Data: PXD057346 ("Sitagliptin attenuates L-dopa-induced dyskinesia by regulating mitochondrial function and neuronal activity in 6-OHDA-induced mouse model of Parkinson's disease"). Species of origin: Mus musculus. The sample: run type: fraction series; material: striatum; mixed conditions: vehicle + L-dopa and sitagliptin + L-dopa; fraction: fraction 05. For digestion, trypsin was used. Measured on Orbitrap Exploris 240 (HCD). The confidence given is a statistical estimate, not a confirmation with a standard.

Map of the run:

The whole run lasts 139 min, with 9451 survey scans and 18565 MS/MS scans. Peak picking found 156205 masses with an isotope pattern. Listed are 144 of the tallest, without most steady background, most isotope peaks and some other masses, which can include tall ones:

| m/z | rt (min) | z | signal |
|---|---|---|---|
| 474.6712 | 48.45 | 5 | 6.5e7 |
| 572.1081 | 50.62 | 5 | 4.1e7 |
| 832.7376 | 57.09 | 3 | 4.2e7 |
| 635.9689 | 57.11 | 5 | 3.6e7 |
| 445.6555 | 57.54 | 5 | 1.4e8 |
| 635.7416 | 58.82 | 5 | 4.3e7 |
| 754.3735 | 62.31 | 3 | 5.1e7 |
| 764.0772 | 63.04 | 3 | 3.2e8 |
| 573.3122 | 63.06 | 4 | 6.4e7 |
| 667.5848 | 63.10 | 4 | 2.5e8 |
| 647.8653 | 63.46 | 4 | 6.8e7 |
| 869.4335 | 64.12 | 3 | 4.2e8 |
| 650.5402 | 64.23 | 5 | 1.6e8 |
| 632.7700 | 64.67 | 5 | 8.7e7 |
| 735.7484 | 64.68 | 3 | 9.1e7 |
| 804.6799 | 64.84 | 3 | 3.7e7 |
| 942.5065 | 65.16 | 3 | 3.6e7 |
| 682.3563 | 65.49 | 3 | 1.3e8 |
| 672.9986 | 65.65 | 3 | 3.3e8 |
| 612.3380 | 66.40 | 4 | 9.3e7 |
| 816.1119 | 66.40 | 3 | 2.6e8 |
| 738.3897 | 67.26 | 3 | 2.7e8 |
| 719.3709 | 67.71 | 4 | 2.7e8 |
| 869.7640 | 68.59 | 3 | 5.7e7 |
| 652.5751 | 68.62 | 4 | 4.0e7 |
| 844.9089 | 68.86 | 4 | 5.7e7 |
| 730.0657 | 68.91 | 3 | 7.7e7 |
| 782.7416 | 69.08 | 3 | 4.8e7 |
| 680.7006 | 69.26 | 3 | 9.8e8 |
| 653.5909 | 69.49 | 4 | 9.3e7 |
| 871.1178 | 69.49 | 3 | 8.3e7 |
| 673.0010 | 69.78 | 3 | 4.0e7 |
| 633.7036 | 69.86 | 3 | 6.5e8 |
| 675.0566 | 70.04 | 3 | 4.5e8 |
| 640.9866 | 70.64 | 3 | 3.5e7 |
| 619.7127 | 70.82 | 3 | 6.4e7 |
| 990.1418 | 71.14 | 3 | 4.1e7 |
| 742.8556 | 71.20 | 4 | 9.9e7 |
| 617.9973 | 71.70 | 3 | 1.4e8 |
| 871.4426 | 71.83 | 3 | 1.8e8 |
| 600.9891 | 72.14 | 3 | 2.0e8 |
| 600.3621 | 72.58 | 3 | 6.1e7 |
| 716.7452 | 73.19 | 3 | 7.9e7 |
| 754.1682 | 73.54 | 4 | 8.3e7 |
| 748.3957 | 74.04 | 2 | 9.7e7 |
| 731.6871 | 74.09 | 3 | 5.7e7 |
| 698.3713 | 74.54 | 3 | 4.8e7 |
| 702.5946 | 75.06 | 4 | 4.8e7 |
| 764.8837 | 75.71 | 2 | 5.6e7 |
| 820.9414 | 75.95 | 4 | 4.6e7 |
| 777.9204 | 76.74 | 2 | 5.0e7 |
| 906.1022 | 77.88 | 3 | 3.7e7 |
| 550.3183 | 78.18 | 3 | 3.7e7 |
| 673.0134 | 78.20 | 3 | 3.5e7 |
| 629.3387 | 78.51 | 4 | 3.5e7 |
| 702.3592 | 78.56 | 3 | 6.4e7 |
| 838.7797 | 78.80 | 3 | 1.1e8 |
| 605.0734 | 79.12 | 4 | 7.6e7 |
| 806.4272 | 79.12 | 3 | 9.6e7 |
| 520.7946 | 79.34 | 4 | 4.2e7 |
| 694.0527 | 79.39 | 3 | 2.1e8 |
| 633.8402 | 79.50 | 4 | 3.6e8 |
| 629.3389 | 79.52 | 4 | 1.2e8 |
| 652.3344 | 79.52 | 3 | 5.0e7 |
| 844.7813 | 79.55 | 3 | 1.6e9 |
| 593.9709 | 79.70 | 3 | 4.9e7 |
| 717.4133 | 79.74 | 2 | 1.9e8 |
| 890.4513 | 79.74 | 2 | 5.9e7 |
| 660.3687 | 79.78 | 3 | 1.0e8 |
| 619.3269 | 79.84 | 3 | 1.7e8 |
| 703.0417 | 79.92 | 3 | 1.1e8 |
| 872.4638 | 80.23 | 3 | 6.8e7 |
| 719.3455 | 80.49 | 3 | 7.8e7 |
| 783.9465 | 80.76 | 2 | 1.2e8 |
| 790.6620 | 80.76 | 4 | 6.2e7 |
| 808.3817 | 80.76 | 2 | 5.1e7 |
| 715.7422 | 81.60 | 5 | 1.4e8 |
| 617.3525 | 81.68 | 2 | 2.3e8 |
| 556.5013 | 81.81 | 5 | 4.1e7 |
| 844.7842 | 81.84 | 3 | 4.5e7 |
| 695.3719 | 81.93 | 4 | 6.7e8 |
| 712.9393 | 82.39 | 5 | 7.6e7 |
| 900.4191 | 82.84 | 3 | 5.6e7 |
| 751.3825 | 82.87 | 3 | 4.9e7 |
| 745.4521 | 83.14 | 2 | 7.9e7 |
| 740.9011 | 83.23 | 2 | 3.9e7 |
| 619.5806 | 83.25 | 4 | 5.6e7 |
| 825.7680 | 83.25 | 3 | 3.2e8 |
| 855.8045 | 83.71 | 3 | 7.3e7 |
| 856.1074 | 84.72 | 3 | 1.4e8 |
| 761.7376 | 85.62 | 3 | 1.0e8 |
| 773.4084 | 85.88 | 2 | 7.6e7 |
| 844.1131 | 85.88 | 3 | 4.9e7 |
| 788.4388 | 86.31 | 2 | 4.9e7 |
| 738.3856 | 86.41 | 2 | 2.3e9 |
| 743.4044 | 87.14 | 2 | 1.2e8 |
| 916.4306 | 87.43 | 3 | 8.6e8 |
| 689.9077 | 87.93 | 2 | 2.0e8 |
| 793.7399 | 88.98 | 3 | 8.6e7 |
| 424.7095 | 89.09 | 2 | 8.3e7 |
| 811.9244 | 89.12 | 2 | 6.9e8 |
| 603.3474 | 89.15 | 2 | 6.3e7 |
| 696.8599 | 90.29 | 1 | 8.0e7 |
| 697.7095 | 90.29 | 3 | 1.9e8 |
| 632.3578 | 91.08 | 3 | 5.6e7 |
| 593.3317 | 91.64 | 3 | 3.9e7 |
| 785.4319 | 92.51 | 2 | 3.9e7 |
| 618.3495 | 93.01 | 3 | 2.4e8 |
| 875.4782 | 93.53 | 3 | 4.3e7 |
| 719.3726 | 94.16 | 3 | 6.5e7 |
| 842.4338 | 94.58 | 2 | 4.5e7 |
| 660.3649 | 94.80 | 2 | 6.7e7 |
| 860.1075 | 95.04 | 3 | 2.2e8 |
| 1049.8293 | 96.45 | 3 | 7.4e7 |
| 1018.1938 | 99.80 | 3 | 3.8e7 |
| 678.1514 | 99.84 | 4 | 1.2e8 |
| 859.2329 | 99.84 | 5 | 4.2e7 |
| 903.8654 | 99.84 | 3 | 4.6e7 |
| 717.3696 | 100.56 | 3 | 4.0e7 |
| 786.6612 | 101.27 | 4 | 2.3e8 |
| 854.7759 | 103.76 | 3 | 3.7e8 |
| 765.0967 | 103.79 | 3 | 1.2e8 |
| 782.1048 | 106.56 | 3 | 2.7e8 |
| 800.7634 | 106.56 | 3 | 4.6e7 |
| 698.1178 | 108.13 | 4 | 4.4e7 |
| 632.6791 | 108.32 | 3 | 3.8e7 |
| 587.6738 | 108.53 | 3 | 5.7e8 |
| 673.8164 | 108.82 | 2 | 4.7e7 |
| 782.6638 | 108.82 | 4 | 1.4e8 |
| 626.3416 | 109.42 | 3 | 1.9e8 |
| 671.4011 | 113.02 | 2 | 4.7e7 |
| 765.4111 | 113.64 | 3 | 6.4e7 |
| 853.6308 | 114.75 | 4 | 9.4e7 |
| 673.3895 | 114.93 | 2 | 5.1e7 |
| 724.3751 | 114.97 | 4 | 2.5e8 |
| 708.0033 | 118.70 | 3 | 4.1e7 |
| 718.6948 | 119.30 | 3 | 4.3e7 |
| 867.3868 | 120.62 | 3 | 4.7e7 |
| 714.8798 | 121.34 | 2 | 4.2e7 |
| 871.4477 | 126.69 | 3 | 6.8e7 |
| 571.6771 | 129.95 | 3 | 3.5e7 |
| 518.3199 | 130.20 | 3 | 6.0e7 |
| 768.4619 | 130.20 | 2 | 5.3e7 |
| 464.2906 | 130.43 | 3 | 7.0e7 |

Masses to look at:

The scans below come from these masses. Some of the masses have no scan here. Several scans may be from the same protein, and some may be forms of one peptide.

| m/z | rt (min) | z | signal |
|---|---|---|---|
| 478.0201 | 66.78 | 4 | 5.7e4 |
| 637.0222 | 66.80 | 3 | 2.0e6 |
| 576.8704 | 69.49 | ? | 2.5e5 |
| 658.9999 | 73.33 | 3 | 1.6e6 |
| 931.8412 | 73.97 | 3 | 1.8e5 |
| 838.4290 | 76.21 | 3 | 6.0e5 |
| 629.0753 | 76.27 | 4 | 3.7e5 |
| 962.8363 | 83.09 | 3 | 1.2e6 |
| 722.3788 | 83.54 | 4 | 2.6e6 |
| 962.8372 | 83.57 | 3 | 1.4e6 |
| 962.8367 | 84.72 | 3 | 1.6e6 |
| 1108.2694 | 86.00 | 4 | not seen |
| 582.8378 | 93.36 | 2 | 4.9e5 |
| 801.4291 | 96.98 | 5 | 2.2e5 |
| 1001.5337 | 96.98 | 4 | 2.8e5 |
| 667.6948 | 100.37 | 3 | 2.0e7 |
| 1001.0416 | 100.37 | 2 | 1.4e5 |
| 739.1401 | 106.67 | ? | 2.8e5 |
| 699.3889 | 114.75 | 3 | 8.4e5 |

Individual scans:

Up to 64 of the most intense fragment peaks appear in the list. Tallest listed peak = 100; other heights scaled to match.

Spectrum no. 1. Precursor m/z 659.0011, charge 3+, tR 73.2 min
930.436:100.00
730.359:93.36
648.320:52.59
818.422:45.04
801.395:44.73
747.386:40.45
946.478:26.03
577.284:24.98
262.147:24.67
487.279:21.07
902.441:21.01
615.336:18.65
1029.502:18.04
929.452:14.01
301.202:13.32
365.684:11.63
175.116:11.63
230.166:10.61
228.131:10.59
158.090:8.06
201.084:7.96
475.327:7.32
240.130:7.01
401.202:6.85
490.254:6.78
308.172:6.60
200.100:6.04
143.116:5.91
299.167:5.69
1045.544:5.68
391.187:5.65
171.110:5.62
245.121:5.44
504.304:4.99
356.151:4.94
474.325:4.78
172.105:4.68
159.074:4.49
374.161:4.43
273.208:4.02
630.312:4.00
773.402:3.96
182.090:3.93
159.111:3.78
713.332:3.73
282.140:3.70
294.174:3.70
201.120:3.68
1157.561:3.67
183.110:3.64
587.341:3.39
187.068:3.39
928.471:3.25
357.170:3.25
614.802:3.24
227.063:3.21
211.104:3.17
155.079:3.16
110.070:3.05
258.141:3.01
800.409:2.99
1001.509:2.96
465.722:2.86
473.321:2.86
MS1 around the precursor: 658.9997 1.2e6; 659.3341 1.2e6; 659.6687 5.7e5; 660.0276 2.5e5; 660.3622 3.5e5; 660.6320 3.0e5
Assignments:
internal AV-CO: 143.116
y1-NH3: 158.090
internal AS: 159.074
internal AV: 171.110
internal QA-CO: 172.105
y1: 175.116
internal DA: 187.068
internal QA: 200.100
internal AE: 201.084
internal VQ: 228.131
tag ion: 230.166
internal VAS-H2O: 240.130
y2-NH3: 245.121
internal VAS: 258.141
y2: 262.147
a1: 273.208
internal VQA: 299.167
b1: 301.202
internal EVQ: 357.170
y7-NH3++: 365.684
y3-NH3: 374.161
y3: 391.187
y8-NH3++: 401.202
b2: 487.279
y4: 490.254
y5: 577.284
a3: 587.341
y12-NH3++: 614.802
b3: 615.336
y6-H2O: 630.312
y6: 648.320
b4-NH3: 713.332
b4: 730.359
y7: 747.386
a5: 773.402
y8-H2O: 800.409
b5: 801.395
y8: 818.422
a6: 902.441
y9-H2O: 928.471
y9-NH3: 929.452
b6: 930.436
y9: 946.478
a7: 1001.509
b7: 1029.502
y10: 1045.544
b8: 1157.561
Assignment: (tmt)-AWQDAEVQAVASVESR
How sure: 0.99
Protein: G protein-regulated inducer of neurite outgrowth 3 (Gprin3, Q8BWS5)

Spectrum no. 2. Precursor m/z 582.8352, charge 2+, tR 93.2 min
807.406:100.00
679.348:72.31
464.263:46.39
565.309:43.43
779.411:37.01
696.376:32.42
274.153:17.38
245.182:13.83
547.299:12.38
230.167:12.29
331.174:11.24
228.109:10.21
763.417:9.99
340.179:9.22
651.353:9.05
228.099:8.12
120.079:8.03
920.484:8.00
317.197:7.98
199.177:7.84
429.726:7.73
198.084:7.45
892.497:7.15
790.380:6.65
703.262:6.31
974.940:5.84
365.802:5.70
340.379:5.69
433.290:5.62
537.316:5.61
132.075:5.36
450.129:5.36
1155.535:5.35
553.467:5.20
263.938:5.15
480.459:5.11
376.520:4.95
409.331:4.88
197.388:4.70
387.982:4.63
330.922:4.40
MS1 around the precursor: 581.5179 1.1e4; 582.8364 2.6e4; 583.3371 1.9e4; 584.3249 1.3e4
Assignments:
imm F: 120.079
tag ion: 230.167
y2: 245.182
b1: 317.197
b2: 464.263
a3: 537.316
b3-H2O: 547.299
b3: 565.309
a4: 651.353
b4: 679.348
a5: 779.411
b5-NH3: 790.380
b5: 807.406
a6: 892.497
b6: 920.484
Assignment: (tmt)-SFTNQIIL
How sure: 0.99
Protein: Mannose-1-phosphate guanylyltransferase regulatory subunit alpha (Gmppa, Q922H4)

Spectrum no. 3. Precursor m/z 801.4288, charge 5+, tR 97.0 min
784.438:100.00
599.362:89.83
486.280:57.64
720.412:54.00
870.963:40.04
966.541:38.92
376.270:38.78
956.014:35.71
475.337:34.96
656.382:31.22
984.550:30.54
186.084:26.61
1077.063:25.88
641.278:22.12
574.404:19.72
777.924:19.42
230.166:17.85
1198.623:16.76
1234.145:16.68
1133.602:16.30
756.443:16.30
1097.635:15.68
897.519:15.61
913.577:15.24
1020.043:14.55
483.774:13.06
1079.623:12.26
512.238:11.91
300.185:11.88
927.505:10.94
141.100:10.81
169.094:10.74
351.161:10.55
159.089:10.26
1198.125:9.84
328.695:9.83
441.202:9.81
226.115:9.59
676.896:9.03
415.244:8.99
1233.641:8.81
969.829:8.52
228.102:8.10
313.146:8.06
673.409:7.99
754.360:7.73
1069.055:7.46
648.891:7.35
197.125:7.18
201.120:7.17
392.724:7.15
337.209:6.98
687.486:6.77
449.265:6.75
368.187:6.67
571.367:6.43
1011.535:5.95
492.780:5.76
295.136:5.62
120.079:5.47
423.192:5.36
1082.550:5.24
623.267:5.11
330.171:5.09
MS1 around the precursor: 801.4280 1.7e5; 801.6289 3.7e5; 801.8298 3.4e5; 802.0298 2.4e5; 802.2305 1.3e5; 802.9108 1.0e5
Assignments:
internal PA-CO: 141.100
imm W: 159.089
internal PA: 169.094
internal NA: 186.084
internal IS: 201.120
internal PAG: 226.115
tag ion: 230.166
internal PAGS: 313.146
y1: 376.270
b2: 415.244
internal PAGSQ: 441.202
y2: 475.337
b3: 486.280
internal REPE: 512.238
a4: 571.367
y3: 574.404
b4: 599.362
b5: 656.382
y10++: 676.896
y4: 687.486
y11++: 720.412
a6: 756.443
y12++: 777.924
b6: 784.438
y13++: 870.963
b7: 897.519
y6: 913.577
y14++: 927.505
y15++: 956.014
b8-H2O: 966.541
b8: 984.550
y16-NH3++: 1011.535
y16++: 1020.043
y17++: 1077.063
b9-H2O: 1079.623
b9: 1097.635
y18++: 1133.602
y19++: 1198.125
y19++ isotope: 1198.623
y20++: 1233.641
y20++ isotope: 1234.145
Assignment: (tmt)-ANAIGQISLPAGSQAEINQGLWN(deam)SGPREPEIVVK(tmt)
How sure: 0.99
Protein: G protein-regulated inducer of neurite outgrowth 3 (Gprin3, Q8BWS5)

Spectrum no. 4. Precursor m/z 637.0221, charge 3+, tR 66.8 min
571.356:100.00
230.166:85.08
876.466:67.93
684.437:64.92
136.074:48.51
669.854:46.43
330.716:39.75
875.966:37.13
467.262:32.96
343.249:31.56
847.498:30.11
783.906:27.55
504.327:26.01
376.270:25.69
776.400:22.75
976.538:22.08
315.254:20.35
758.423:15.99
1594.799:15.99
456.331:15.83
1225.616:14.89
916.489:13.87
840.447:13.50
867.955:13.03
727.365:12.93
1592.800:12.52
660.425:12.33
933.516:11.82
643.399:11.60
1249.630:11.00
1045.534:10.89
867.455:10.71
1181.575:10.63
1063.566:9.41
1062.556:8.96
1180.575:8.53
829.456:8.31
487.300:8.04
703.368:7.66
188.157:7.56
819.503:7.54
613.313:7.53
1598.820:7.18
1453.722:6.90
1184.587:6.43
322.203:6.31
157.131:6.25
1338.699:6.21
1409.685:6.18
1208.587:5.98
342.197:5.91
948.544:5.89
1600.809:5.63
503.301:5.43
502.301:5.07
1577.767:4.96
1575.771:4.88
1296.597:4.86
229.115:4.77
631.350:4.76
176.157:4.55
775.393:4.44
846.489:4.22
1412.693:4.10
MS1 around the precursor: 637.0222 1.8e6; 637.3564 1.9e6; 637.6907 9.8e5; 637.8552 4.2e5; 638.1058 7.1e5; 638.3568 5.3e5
Assignments:
imm Y: 136.074
internal LD: 229.115
tag ion: 230.166
a1: 315.254
y3-NH3++: 322.203
y3++: 330.716
internal LDL: 342.197
b1: 343.249
y1: 376.270
b2: 456.331
y6++: 467.262
y2-NH3: 487.300
y2: 504.327
b3: 571.356
y8++: 613.313
precursor-NH3+++: 631.350
y3-NH3: 643.399
y3: 660.425
y9++: 669.854
b4: 684.437
b10++: 703.368
y10++: 727.365
y4-NH3: 758.423
y11-NH3++: 775.393
y11++: 783.906
a5: 819.503
y5-NH3: 829.456
y5: 846.489
b5: 847.498
y6-NH3: 916.489
y6: 933.516
a6: 948.544
b6: 976.538
y7-NH3: 1045.534
y7: 1062.556
b7: 1063.566
y8-NH3: 1208.587
y8: 1225.616
b9: 1249.630
y9: 1338.699
y10: 1453.722
Assignment: (tmt)-LLDLYESADRQK(tmt)
How sure: 0.99
Protein: Superkiller complex protein 3 (Skic3, F8VPK0)

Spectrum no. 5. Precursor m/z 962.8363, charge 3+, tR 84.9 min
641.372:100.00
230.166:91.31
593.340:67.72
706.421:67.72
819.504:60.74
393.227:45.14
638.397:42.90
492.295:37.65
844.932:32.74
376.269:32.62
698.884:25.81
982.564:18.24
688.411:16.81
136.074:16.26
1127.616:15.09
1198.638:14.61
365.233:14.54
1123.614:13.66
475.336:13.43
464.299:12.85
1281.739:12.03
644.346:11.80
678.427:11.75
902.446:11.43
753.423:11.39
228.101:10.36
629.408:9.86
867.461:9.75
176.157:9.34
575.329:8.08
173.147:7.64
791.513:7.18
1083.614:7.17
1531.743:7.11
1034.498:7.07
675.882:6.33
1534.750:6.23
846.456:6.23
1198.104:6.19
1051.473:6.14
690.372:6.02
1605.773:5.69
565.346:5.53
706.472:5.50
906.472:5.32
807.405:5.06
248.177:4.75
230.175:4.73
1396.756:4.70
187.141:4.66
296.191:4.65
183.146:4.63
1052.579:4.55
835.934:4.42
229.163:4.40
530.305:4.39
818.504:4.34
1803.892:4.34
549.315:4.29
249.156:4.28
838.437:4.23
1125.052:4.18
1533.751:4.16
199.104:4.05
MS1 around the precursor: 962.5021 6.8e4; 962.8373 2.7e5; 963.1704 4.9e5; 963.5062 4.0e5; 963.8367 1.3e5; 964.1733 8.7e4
Assignments:
imm Y: 136.074
tag ion: 230.166
a1: 365.233
y1: 376.269
b1: 393.227
a2: 464.299
y2: 475.336
b2: 492.295
internal N(deam)GK(tmt): 530.305
a3: 565.346
b3-H2O: 575.329
b3: 593.340
y3: 638.397
y7++: 641.372
internal N(deam)GK(tmt)N: 644.346
a4: 678.427
b4-H2O: 688.411
y8-NH3++: 690.372
y8++: 698.884
b4: 706.421
y4: 753.423
a5: 791.513
b5: 819.504
y10-H2O++: 835.934
y10++: 844.932
y5: 867.461
y11++: 902.446
b6: 982.564
y13++: 1034.498
b7: 1083.614
b15++: 1125.052
y16++: 1198.104
b8: 1198.638
y7: 1281.739
y8: 1396.756
b11: 1605.773
y11: 1803.892
Assignment: (tmt)-YVTLIYTN(deam)YEN(deam)GK(tmt)NDYVK(tmt)
How sure: 0.99
Protein: Glutathione S-transferase P 1 (Gstp1, P19157)

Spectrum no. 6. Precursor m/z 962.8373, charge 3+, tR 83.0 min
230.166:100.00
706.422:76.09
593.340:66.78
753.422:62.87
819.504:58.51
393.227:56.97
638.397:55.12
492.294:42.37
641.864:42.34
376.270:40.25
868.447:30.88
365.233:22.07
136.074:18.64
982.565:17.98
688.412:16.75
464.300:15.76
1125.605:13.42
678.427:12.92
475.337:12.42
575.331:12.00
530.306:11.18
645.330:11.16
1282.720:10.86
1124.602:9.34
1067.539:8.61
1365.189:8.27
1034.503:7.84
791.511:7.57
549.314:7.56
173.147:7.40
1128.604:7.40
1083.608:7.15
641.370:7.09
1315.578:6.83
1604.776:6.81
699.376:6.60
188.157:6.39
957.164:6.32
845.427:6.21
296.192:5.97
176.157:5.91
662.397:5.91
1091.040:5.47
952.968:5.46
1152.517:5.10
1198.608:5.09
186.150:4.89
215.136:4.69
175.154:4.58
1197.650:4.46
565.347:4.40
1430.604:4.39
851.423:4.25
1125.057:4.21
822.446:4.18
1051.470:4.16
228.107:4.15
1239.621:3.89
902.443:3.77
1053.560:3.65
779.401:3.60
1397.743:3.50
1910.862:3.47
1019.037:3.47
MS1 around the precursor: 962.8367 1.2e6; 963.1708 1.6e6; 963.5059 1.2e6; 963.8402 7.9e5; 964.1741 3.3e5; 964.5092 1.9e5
The same precursor as scan 5, but 2 min earlier. A modification may sit on another residue here, which would move the fragments between the two sites. The peaks in common include scan 5's b7, b15++, y1, y2, y3, y4, y11++ and y13++.
Assignments:
imm Y: 136.074
internal TL: 215.136
tag ion: 230.166
a1: 365.233
y1: 376.270
b1: 393.227
a2: 464.300
y2: 475.337
b2: 492.294
internal N(deam)GK(tmt): 530.306
a3: 565.347
b3-H2O: 575.331
b3: 593.340
y3: 638.397
y7++: 641.864
internal N(deam)GK(tmt)N(deam): 645.330
a4: 678.427
b4-H2O: 688.412
y8++: 699.376
b4: 706.422
y4: 753.422
a5: 791.511
b5: 819.504
y10++: 845.427
y5-NH3: 851.423
y5: 868.447
y11++: 902.443
y12++: 952.968
precursor-NH3+++: 957.164
b6: 982.565
y13++: 1034.503
b14++: 1067.539
b7: 1083.608
y14++: 1091.040
b15++: 1125.057
b8: 1197.650
y7: 1282.720
y8: 1397.743
b11: 1604.776
Assignment: (tmt)-YVTLIYTNYEN(deam)GK(tmt)N(deam)DYVK(tmt)
How sure: 0.99
Protein: Glutathione S-transferase P 1 (Gstp1, P19157)

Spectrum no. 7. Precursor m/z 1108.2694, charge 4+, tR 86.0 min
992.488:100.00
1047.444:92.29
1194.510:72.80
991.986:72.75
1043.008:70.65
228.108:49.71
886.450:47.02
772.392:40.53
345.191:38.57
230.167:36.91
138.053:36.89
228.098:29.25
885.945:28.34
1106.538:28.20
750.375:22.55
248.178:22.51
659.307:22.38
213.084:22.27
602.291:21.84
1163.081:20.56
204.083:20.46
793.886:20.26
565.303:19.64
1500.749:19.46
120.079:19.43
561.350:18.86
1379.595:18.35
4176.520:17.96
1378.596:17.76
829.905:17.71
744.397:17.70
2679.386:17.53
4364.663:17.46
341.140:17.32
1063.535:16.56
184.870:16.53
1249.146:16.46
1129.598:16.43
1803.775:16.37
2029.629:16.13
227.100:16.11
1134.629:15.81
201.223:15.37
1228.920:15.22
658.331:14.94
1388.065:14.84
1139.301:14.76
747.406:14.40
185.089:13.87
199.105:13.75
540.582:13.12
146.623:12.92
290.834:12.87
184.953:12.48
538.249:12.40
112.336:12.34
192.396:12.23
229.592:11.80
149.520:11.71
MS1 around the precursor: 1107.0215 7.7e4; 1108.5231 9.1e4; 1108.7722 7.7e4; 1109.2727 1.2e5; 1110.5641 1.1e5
Assignments:
imm F: 120.079
tag ion: 230.167
internal PEN: 341.140
b1: 345.191
y3: 561.350
y8++: 565.303
b3: 602.291
y10++: 658.331
b4: 659.307
a5: 744.397
y5: 747.406
y12++: 750.375
b5: 772.392
y13++: 793.886
y15++: 885.945
y15++ isotope: 886.450
y17++: 991.986
y17++ isotope: 992.488
b7: 1047.444
y19++: 1106.538
y8: 1129.598
y20++: 1163.081
b8: 1194.510
b10: 1378.596
b10 isotope: 1379.595
Assignment: (tmt)-N(deam)QEGLC(cam)DFPSPENSQGILQTPDIASPSADRPEGEGQK(tmt) via the M+2 peak
How sure: 0.90
Protein: G protein-regulated inducer of neurite outgrowth 3 (Gprin3, Q8BWS5)

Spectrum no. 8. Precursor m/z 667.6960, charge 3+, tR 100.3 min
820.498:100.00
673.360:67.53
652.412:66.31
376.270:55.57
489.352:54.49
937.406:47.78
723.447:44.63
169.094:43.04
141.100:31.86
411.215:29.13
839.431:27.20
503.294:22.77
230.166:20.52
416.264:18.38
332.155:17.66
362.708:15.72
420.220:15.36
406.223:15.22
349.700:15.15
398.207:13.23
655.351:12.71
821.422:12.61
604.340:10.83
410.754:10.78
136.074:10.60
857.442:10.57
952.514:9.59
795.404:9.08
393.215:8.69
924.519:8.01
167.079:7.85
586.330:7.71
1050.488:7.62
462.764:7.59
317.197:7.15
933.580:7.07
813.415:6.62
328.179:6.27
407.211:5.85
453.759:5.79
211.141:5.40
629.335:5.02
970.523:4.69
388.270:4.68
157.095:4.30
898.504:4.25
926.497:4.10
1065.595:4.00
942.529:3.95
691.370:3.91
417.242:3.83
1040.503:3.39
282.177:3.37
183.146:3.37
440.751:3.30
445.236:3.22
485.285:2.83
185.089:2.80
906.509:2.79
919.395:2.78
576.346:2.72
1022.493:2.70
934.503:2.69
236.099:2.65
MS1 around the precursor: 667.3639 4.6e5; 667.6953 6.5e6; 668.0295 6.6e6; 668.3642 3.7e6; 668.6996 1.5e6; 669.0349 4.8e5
Assignments:
imm Y: 136.074
internal PA-CO: 141.100
internal PS-CO: 157.095
internal PS-H2O: 167.079
internal PA: 169.094
internal LP-CO: 183.146
internal PS: 185.089
internal LP: 211.141
tag ion: 230.166
internal LPA: 282.177
b1: 317.197
internal PAY: 332.155
y1: 376.270
a2: 388.270
y5++: 410.754
b2: 416.264
internal LPAY: 445.236
b3-H2O: 485.285
y2: 489.352
b3: 503.294
a4: 576.346
b4-H2O: 586.330
b4: 604.340
y3: 652.412
b5-H3PO4: 673.360
y4: 723.447
y5: 820.498
b7-H3PO4: 857.442
y6: 933.580
b7-H2O: 937.406
b8-H3PO4: 970.523
b8-H2O: 1050.488
Assignment: (tmt)-SVSTS(ph)PSILPAYLK(tmt)
How sure: 0.95
Protein: G protein-regulated inducer of neurite outgrowth 3 (Gprin3, Q8BWS5)

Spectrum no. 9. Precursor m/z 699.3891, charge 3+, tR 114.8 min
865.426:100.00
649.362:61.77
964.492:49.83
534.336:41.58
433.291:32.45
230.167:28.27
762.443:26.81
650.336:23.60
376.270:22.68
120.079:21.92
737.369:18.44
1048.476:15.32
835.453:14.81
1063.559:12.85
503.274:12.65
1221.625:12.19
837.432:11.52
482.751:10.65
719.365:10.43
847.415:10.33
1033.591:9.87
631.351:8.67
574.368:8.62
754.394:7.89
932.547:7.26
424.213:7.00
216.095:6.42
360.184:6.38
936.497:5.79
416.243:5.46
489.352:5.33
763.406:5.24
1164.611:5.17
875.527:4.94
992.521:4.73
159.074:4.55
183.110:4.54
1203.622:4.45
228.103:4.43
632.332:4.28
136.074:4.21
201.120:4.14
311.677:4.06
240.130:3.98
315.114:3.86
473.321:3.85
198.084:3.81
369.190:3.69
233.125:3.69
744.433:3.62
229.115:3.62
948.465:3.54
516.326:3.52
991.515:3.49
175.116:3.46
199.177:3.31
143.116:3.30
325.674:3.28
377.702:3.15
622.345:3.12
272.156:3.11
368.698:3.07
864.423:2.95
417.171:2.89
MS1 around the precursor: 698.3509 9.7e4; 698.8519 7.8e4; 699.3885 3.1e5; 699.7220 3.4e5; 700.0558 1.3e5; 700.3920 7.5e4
Assignments:
imm F: 120.079
internal TG: 159.074
internal VT-H2O: 183.110
internal SQ-H2O: 198.084
internal VT: 201.120
internal SQ: 216.095
internal ID: 229.115
tag ion: 230.167
internal TGL: 272.156
y1: 376.270
b1: 416.243
y2: 433.291
b2: 503.274
y3-H2O: 516.326
y3: 534.336
a3: 622.345
y4-H2O: 631.351
b3-H2O: 632.332
y4: 649.362
b3: 650.336
b4-H2O: 719.365
b4: 737.369
y5-H2O: 744.433
y5: 762.443
a5: 837.432
b5-H2O: 847.415
b5: 865.426
y6: 875.527
y7: 932.547
a6: 936.497
b6: 964.492
y8: 1033.591
b7: 1063.559
b8: 1164.611
b9-H2O: 1203.622
b9: 1221.625
Assignment: (tmt)-WSFSQVVTGLIDTGK(tmt)
How sure: 0.99
Protein: Superkiller complex protein 3 (Skic3, F8VPK0)

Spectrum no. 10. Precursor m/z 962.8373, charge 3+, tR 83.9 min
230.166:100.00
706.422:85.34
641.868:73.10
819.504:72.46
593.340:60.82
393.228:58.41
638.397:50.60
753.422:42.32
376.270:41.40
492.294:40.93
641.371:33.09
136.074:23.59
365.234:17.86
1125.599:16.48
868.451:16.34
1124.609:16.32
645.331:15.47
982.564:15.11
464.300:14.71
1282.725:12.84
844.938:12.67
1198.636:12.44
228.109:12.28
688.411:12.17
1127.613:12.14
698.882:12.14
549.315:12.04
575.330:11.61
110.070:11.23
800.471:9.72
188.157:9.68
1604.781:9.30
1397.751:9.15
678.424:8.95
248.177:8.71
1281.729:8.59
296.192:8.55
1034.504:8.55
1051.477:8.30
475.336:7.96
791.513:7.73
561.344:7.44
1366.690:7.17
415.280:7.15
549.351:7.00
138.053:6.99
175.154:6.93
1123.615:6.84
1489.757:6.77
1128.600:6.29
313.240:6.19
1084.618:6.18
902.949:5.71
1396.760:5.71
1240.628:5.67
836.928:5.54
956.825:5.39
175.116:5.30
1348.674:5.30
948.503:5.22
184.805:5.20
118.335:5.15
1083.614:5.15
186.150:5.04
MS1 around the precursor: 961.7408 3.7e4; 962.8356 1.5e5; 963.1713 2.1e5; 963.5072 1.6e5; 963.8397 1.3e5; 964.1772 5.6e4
Same precursor as scan 6. A modification may sit on another residue here, which would move the fragments between the two sites. The peaks in common include that scan's y1, y2, y3, y4, y5, y7, y7++ and y13++.
Assignments:
imm Y: 136.074
tag ion: 230.166
a1: 365.234
y1: 376.270
b1: 393.228
internal GK(tmt): 415.280
a2: 464.300
y2: 475.336
b2: 492.294
b3-H2O: 575.330
b3: 593.340
y3: 638.397
y7++: 641.868
internal GK(tmt)N(deam)D: 645.331
a4: 678.424
b4-H2O: 688.411
y8++: 698.882
b4: 706.422
y4: 753.422
a5: 791.513
b5: 819.504
y10++: 844.938
y5: 868.451
precursor-H2O+++: 956.825
b6: 982.564
y13++: 1034.504
b7: 1083.614
b7 isotope: 1084.618
b8: 1198.636
y7: 1282.725
y8: 1396.760
b11: 1604.781
Assignment: (tmt)-YVTLIYTN(deam)YENGK(tmt)N(deam)DYVK(tmt)
How sure: 0.85
Alternatives: (tmt)-YVTLIYTN(deam)YEN(deam)GK(tmt)NDYVK(tmt) (prob. 0.10)
These differ only in where the modification sits.
Protein: Glutathione S-transferase P 1 (Gstp1, P19157)

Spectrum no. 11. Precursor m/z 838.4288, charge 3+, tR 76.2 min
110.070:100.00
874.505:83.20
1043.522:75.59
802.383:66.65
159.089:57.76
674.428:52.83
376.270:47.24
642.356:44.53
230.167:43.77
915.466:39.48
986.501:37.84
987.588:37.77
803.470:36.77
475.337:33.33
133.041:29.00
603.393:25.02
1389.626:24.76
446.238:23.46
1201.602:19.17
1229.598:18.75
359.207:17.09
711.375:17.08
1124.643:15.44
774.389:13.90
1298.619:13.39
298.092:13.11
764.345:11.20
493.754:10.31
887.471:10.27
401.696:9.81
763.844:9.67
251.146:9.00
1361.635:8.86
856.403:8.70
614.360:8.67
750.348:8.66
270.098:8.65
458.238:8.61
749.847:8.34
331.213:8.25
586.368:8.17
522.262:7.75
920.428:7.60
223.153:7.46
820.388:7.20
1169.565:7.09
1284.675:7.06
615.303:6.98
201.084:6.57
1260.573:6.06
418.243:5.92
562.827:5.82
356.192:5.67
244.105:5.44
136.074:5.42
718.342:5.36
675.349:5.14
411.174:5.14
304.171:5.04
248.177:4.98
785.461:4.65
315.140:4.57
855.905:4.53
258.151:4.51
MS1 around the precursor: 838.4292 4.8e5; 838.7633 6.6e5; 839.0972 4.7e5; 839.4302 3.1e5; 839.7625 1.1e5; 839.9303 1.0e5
Assignments:
imm H: 110.070
imm C(cam): 133.041
imm W: 159.089
internal AE: 201.084
internal HL-CO: 223.153
tag ion: 230.167
internal GW: 244.105
internal HL: 251.146
internal C(cam)H-CO: 270.098
internal C(cam)H: 298.092
internal AGW: 315.140
a1: 331.213
b1: 359.207
y1: 376.270
internal C(cam)HL: 411.174
a2: 418.243
b2: 446.238
y2: 475.337
y8++: 562.827
y3-NH3: 586.368
y3: 603.393
a4: 614.360
b4: 642.356
y4: 674.428
b11++: 763.844
b11++ isotope: 764.345
a5: 774.389
y5-H2O: 785.461
b5: 802.383
y5: 803.470
b12++: 820.388
b13++: 855.905
b13++ isotope: 856.403
y6: 874.505
a6: 887.471
b6: 915.466
b14++: 920.428
b7: 986.501
y7: 987.588
b8: 1043.522
y8: 1124.643
a9: 1201.602
b9: 1229.598
y9: 1284.675
a10: 1361.635
b10: 1389.626
Assignment: (tmt)-ESPVC(cam)IAGWC(cam)HLAEAQVK(tmt)
How sure: 0.99
Protein: Superkiller complex protein 3 (Skic3, F8VPK0)

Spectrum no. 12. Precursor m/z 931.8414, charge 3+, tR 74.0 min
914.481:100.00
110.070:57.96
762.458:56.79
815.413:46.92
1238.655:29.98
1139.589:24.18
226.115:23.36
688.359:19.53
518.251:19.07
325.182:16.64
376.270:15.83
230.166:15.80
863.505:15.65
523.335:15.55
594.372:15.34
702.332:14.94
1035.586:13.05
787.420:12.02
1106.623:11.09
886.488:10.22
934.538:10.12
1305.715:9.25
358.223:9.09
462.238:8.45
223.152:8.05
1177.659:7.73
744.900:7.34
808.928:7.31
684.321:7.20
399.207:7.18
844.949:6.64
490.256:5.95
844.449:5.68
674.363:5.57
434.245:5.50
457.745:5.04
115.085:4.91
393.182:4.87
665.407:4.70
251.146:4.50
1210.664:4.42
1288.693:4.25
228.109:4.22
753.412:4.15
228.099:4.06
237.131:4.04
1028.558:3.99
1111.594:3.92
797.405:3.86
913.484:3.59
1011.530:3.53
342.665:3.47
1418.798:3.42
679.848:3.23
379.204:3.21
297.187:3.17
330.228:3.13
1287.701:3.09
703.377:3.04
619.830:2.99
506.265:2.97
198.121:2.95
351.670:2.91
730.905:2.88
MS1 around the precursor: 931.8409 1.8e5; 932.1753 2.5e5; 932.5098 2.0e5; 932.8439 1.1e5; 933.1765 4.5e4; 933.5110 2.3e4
Assignments:
imm H: 110.070
internal PQ-CO: 198.121
internal HI-CO: 223.152
internal PQ: 226.115
tag ion: 230.166
internal VH: 237.131
internal HI: 251.146
internal VPQ: 325.182
a1: 330.228
b1: 358.223
y1: 376.270
internal HIQ: 379.204
internal PQVH: 462.238
a2: 490.256
b2: 518.251
y2: 523.335
y3: 594.372
y4: 665.407
b10-NH3++: 679.848
b4-H2O: 684.321
b10++: 688.359
b4: 702.332
internal PQVHIQ: 703.377
b11++: 744.900
y5: 762.458
a5: 787.420
b5-H2O: 797.405
b12++: 808.928
b5: 815.413
b13++: 844.449
b13++ isotope: 844.949
y6: 863.505
a6: 886.488
b6: 914.481
y7: 934.538
b7: 1011.530
y8: 1035.586
y9: 1106.623
a8: 1111.594
b8: 1139.589
y10: 1177.659
a9: 1210.664
b9: 1238.655
y11-H2O: 1287.701
y11-NH3: 1288.693
y11: 1305.715
y12: 1418.798
Assignment: (tmt)-QC(cam)PSIVPQVHIQAATATPAAFK(tmt)
How sure: 0.99
Protein: G protein-regulated inducer of neurite outgrowth 3 (Gprin3, Q8BWS5)

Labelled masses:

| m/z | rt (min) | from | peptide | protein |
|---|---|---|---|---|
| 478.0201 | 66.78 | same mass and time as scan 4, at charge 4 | (tmt)-LLDLYESADRQK(tmt) | Skic3 |
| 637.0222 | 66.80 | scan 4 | (tmt)-LLDLYESADRQK(tmt) | Skic3 |
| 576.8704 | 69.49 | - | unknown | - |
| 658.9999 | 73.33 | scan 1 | (tmt)-AWQDAEVQAVASVESR | Gprin3 |
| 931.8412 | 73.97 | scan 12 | (tmt)-QC(cam)PSIVPQVHIQAATATPAAFK(tmt) | Gprin3 |
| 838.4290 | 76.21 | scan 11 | (tmt)-ESPVC(cam)IAGWC(cam)HLAEAQVK(tmt) | Skic3 |
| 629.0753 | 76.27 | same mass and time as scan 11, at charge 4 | (tmt)-ESPVC(cam)IAGWC(cam)HLAEAQVK(tmt) | Skic3 |
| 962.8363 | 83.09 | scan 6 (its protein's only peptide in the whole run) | (tmt)-YVTLIYTNYEN(deam)GK(tmt)N(deam)DYVK(tmt) | Gstp1 (rests on one peptide) |
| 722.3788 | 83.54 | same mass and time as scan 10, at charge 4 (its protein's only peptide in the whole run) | (tmt)-YVTLIYTN(deam)YENGK(tmt)N(deam)DYVK(tmt) (site uncertain) | Gstp1 (rests on one peptide) |
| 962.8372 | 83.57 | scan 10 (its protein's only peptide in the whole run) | (tmt)-YVTLIYTN(deam)YENGK(tmt)N(deam)DYVK(tmt) (site uncertain) | Gstp1 (rests on one peptide) |
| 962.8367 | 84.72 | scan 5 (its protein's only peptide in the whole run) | (tmt)-YVTLIYTN(deam)YEN(deam)GK(tmt)NDYVK(tmt) | Gstp1 (rests on one peptide) |
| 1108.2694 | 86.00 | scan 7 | (tmt)-N(deam)QEGLC(cam)DFPSPENSQGILQTPDIASPSADRPEGEGQK(tmt) via the M+2 peak | Gprin3 |
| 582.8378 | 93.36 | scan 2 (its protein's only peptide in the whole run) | (tmt)-SFTNQIIL | Gmppa (rests on one peptide) |
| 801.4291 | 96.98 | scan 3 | (tmt)-ANAIGQISLPAGSQAEINQGLWN(deam)SGPREPEIVVK(tmt) | Gprin3 |
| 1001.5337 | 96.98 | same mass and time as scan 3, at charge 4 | (tmt)-ANAIGQISLPAGSQAEINQGLWN(deam)SGPREPEIVVK(tmt) | Gprin3 |
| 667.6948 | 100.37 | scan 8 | (tmt)-SVSTS(ph)PSILPAYLK(tmt) | Gprin3 |
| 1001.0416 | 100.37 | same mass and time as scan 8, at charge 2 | (tmt)-SVSTS(ph)PSILPAYLK(tmt) | Gprin3 |
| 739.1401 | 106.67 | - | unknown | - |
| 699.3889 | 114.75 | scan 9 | (tmt)-WSFSQVVTGLIDTGK(tmt) | Skic3 |

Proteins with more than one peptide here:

- Scans 1, 3, 7, 8 and 12: 5 peptides of G protein-regulated inducer of neurite outgrowth 3 (Gprin3, Q8BWS5). These scans cover residues 181-217, 307-336, 378-399 and 454-487 of its 763 residues.
- Scans 4, 9 and 11: 3 peptides of Superkiller complex protein 3 (Skic3, F8VPK0). These scans cover residues 103-114, 301-318 and 1326-1340 of its 1563 residues.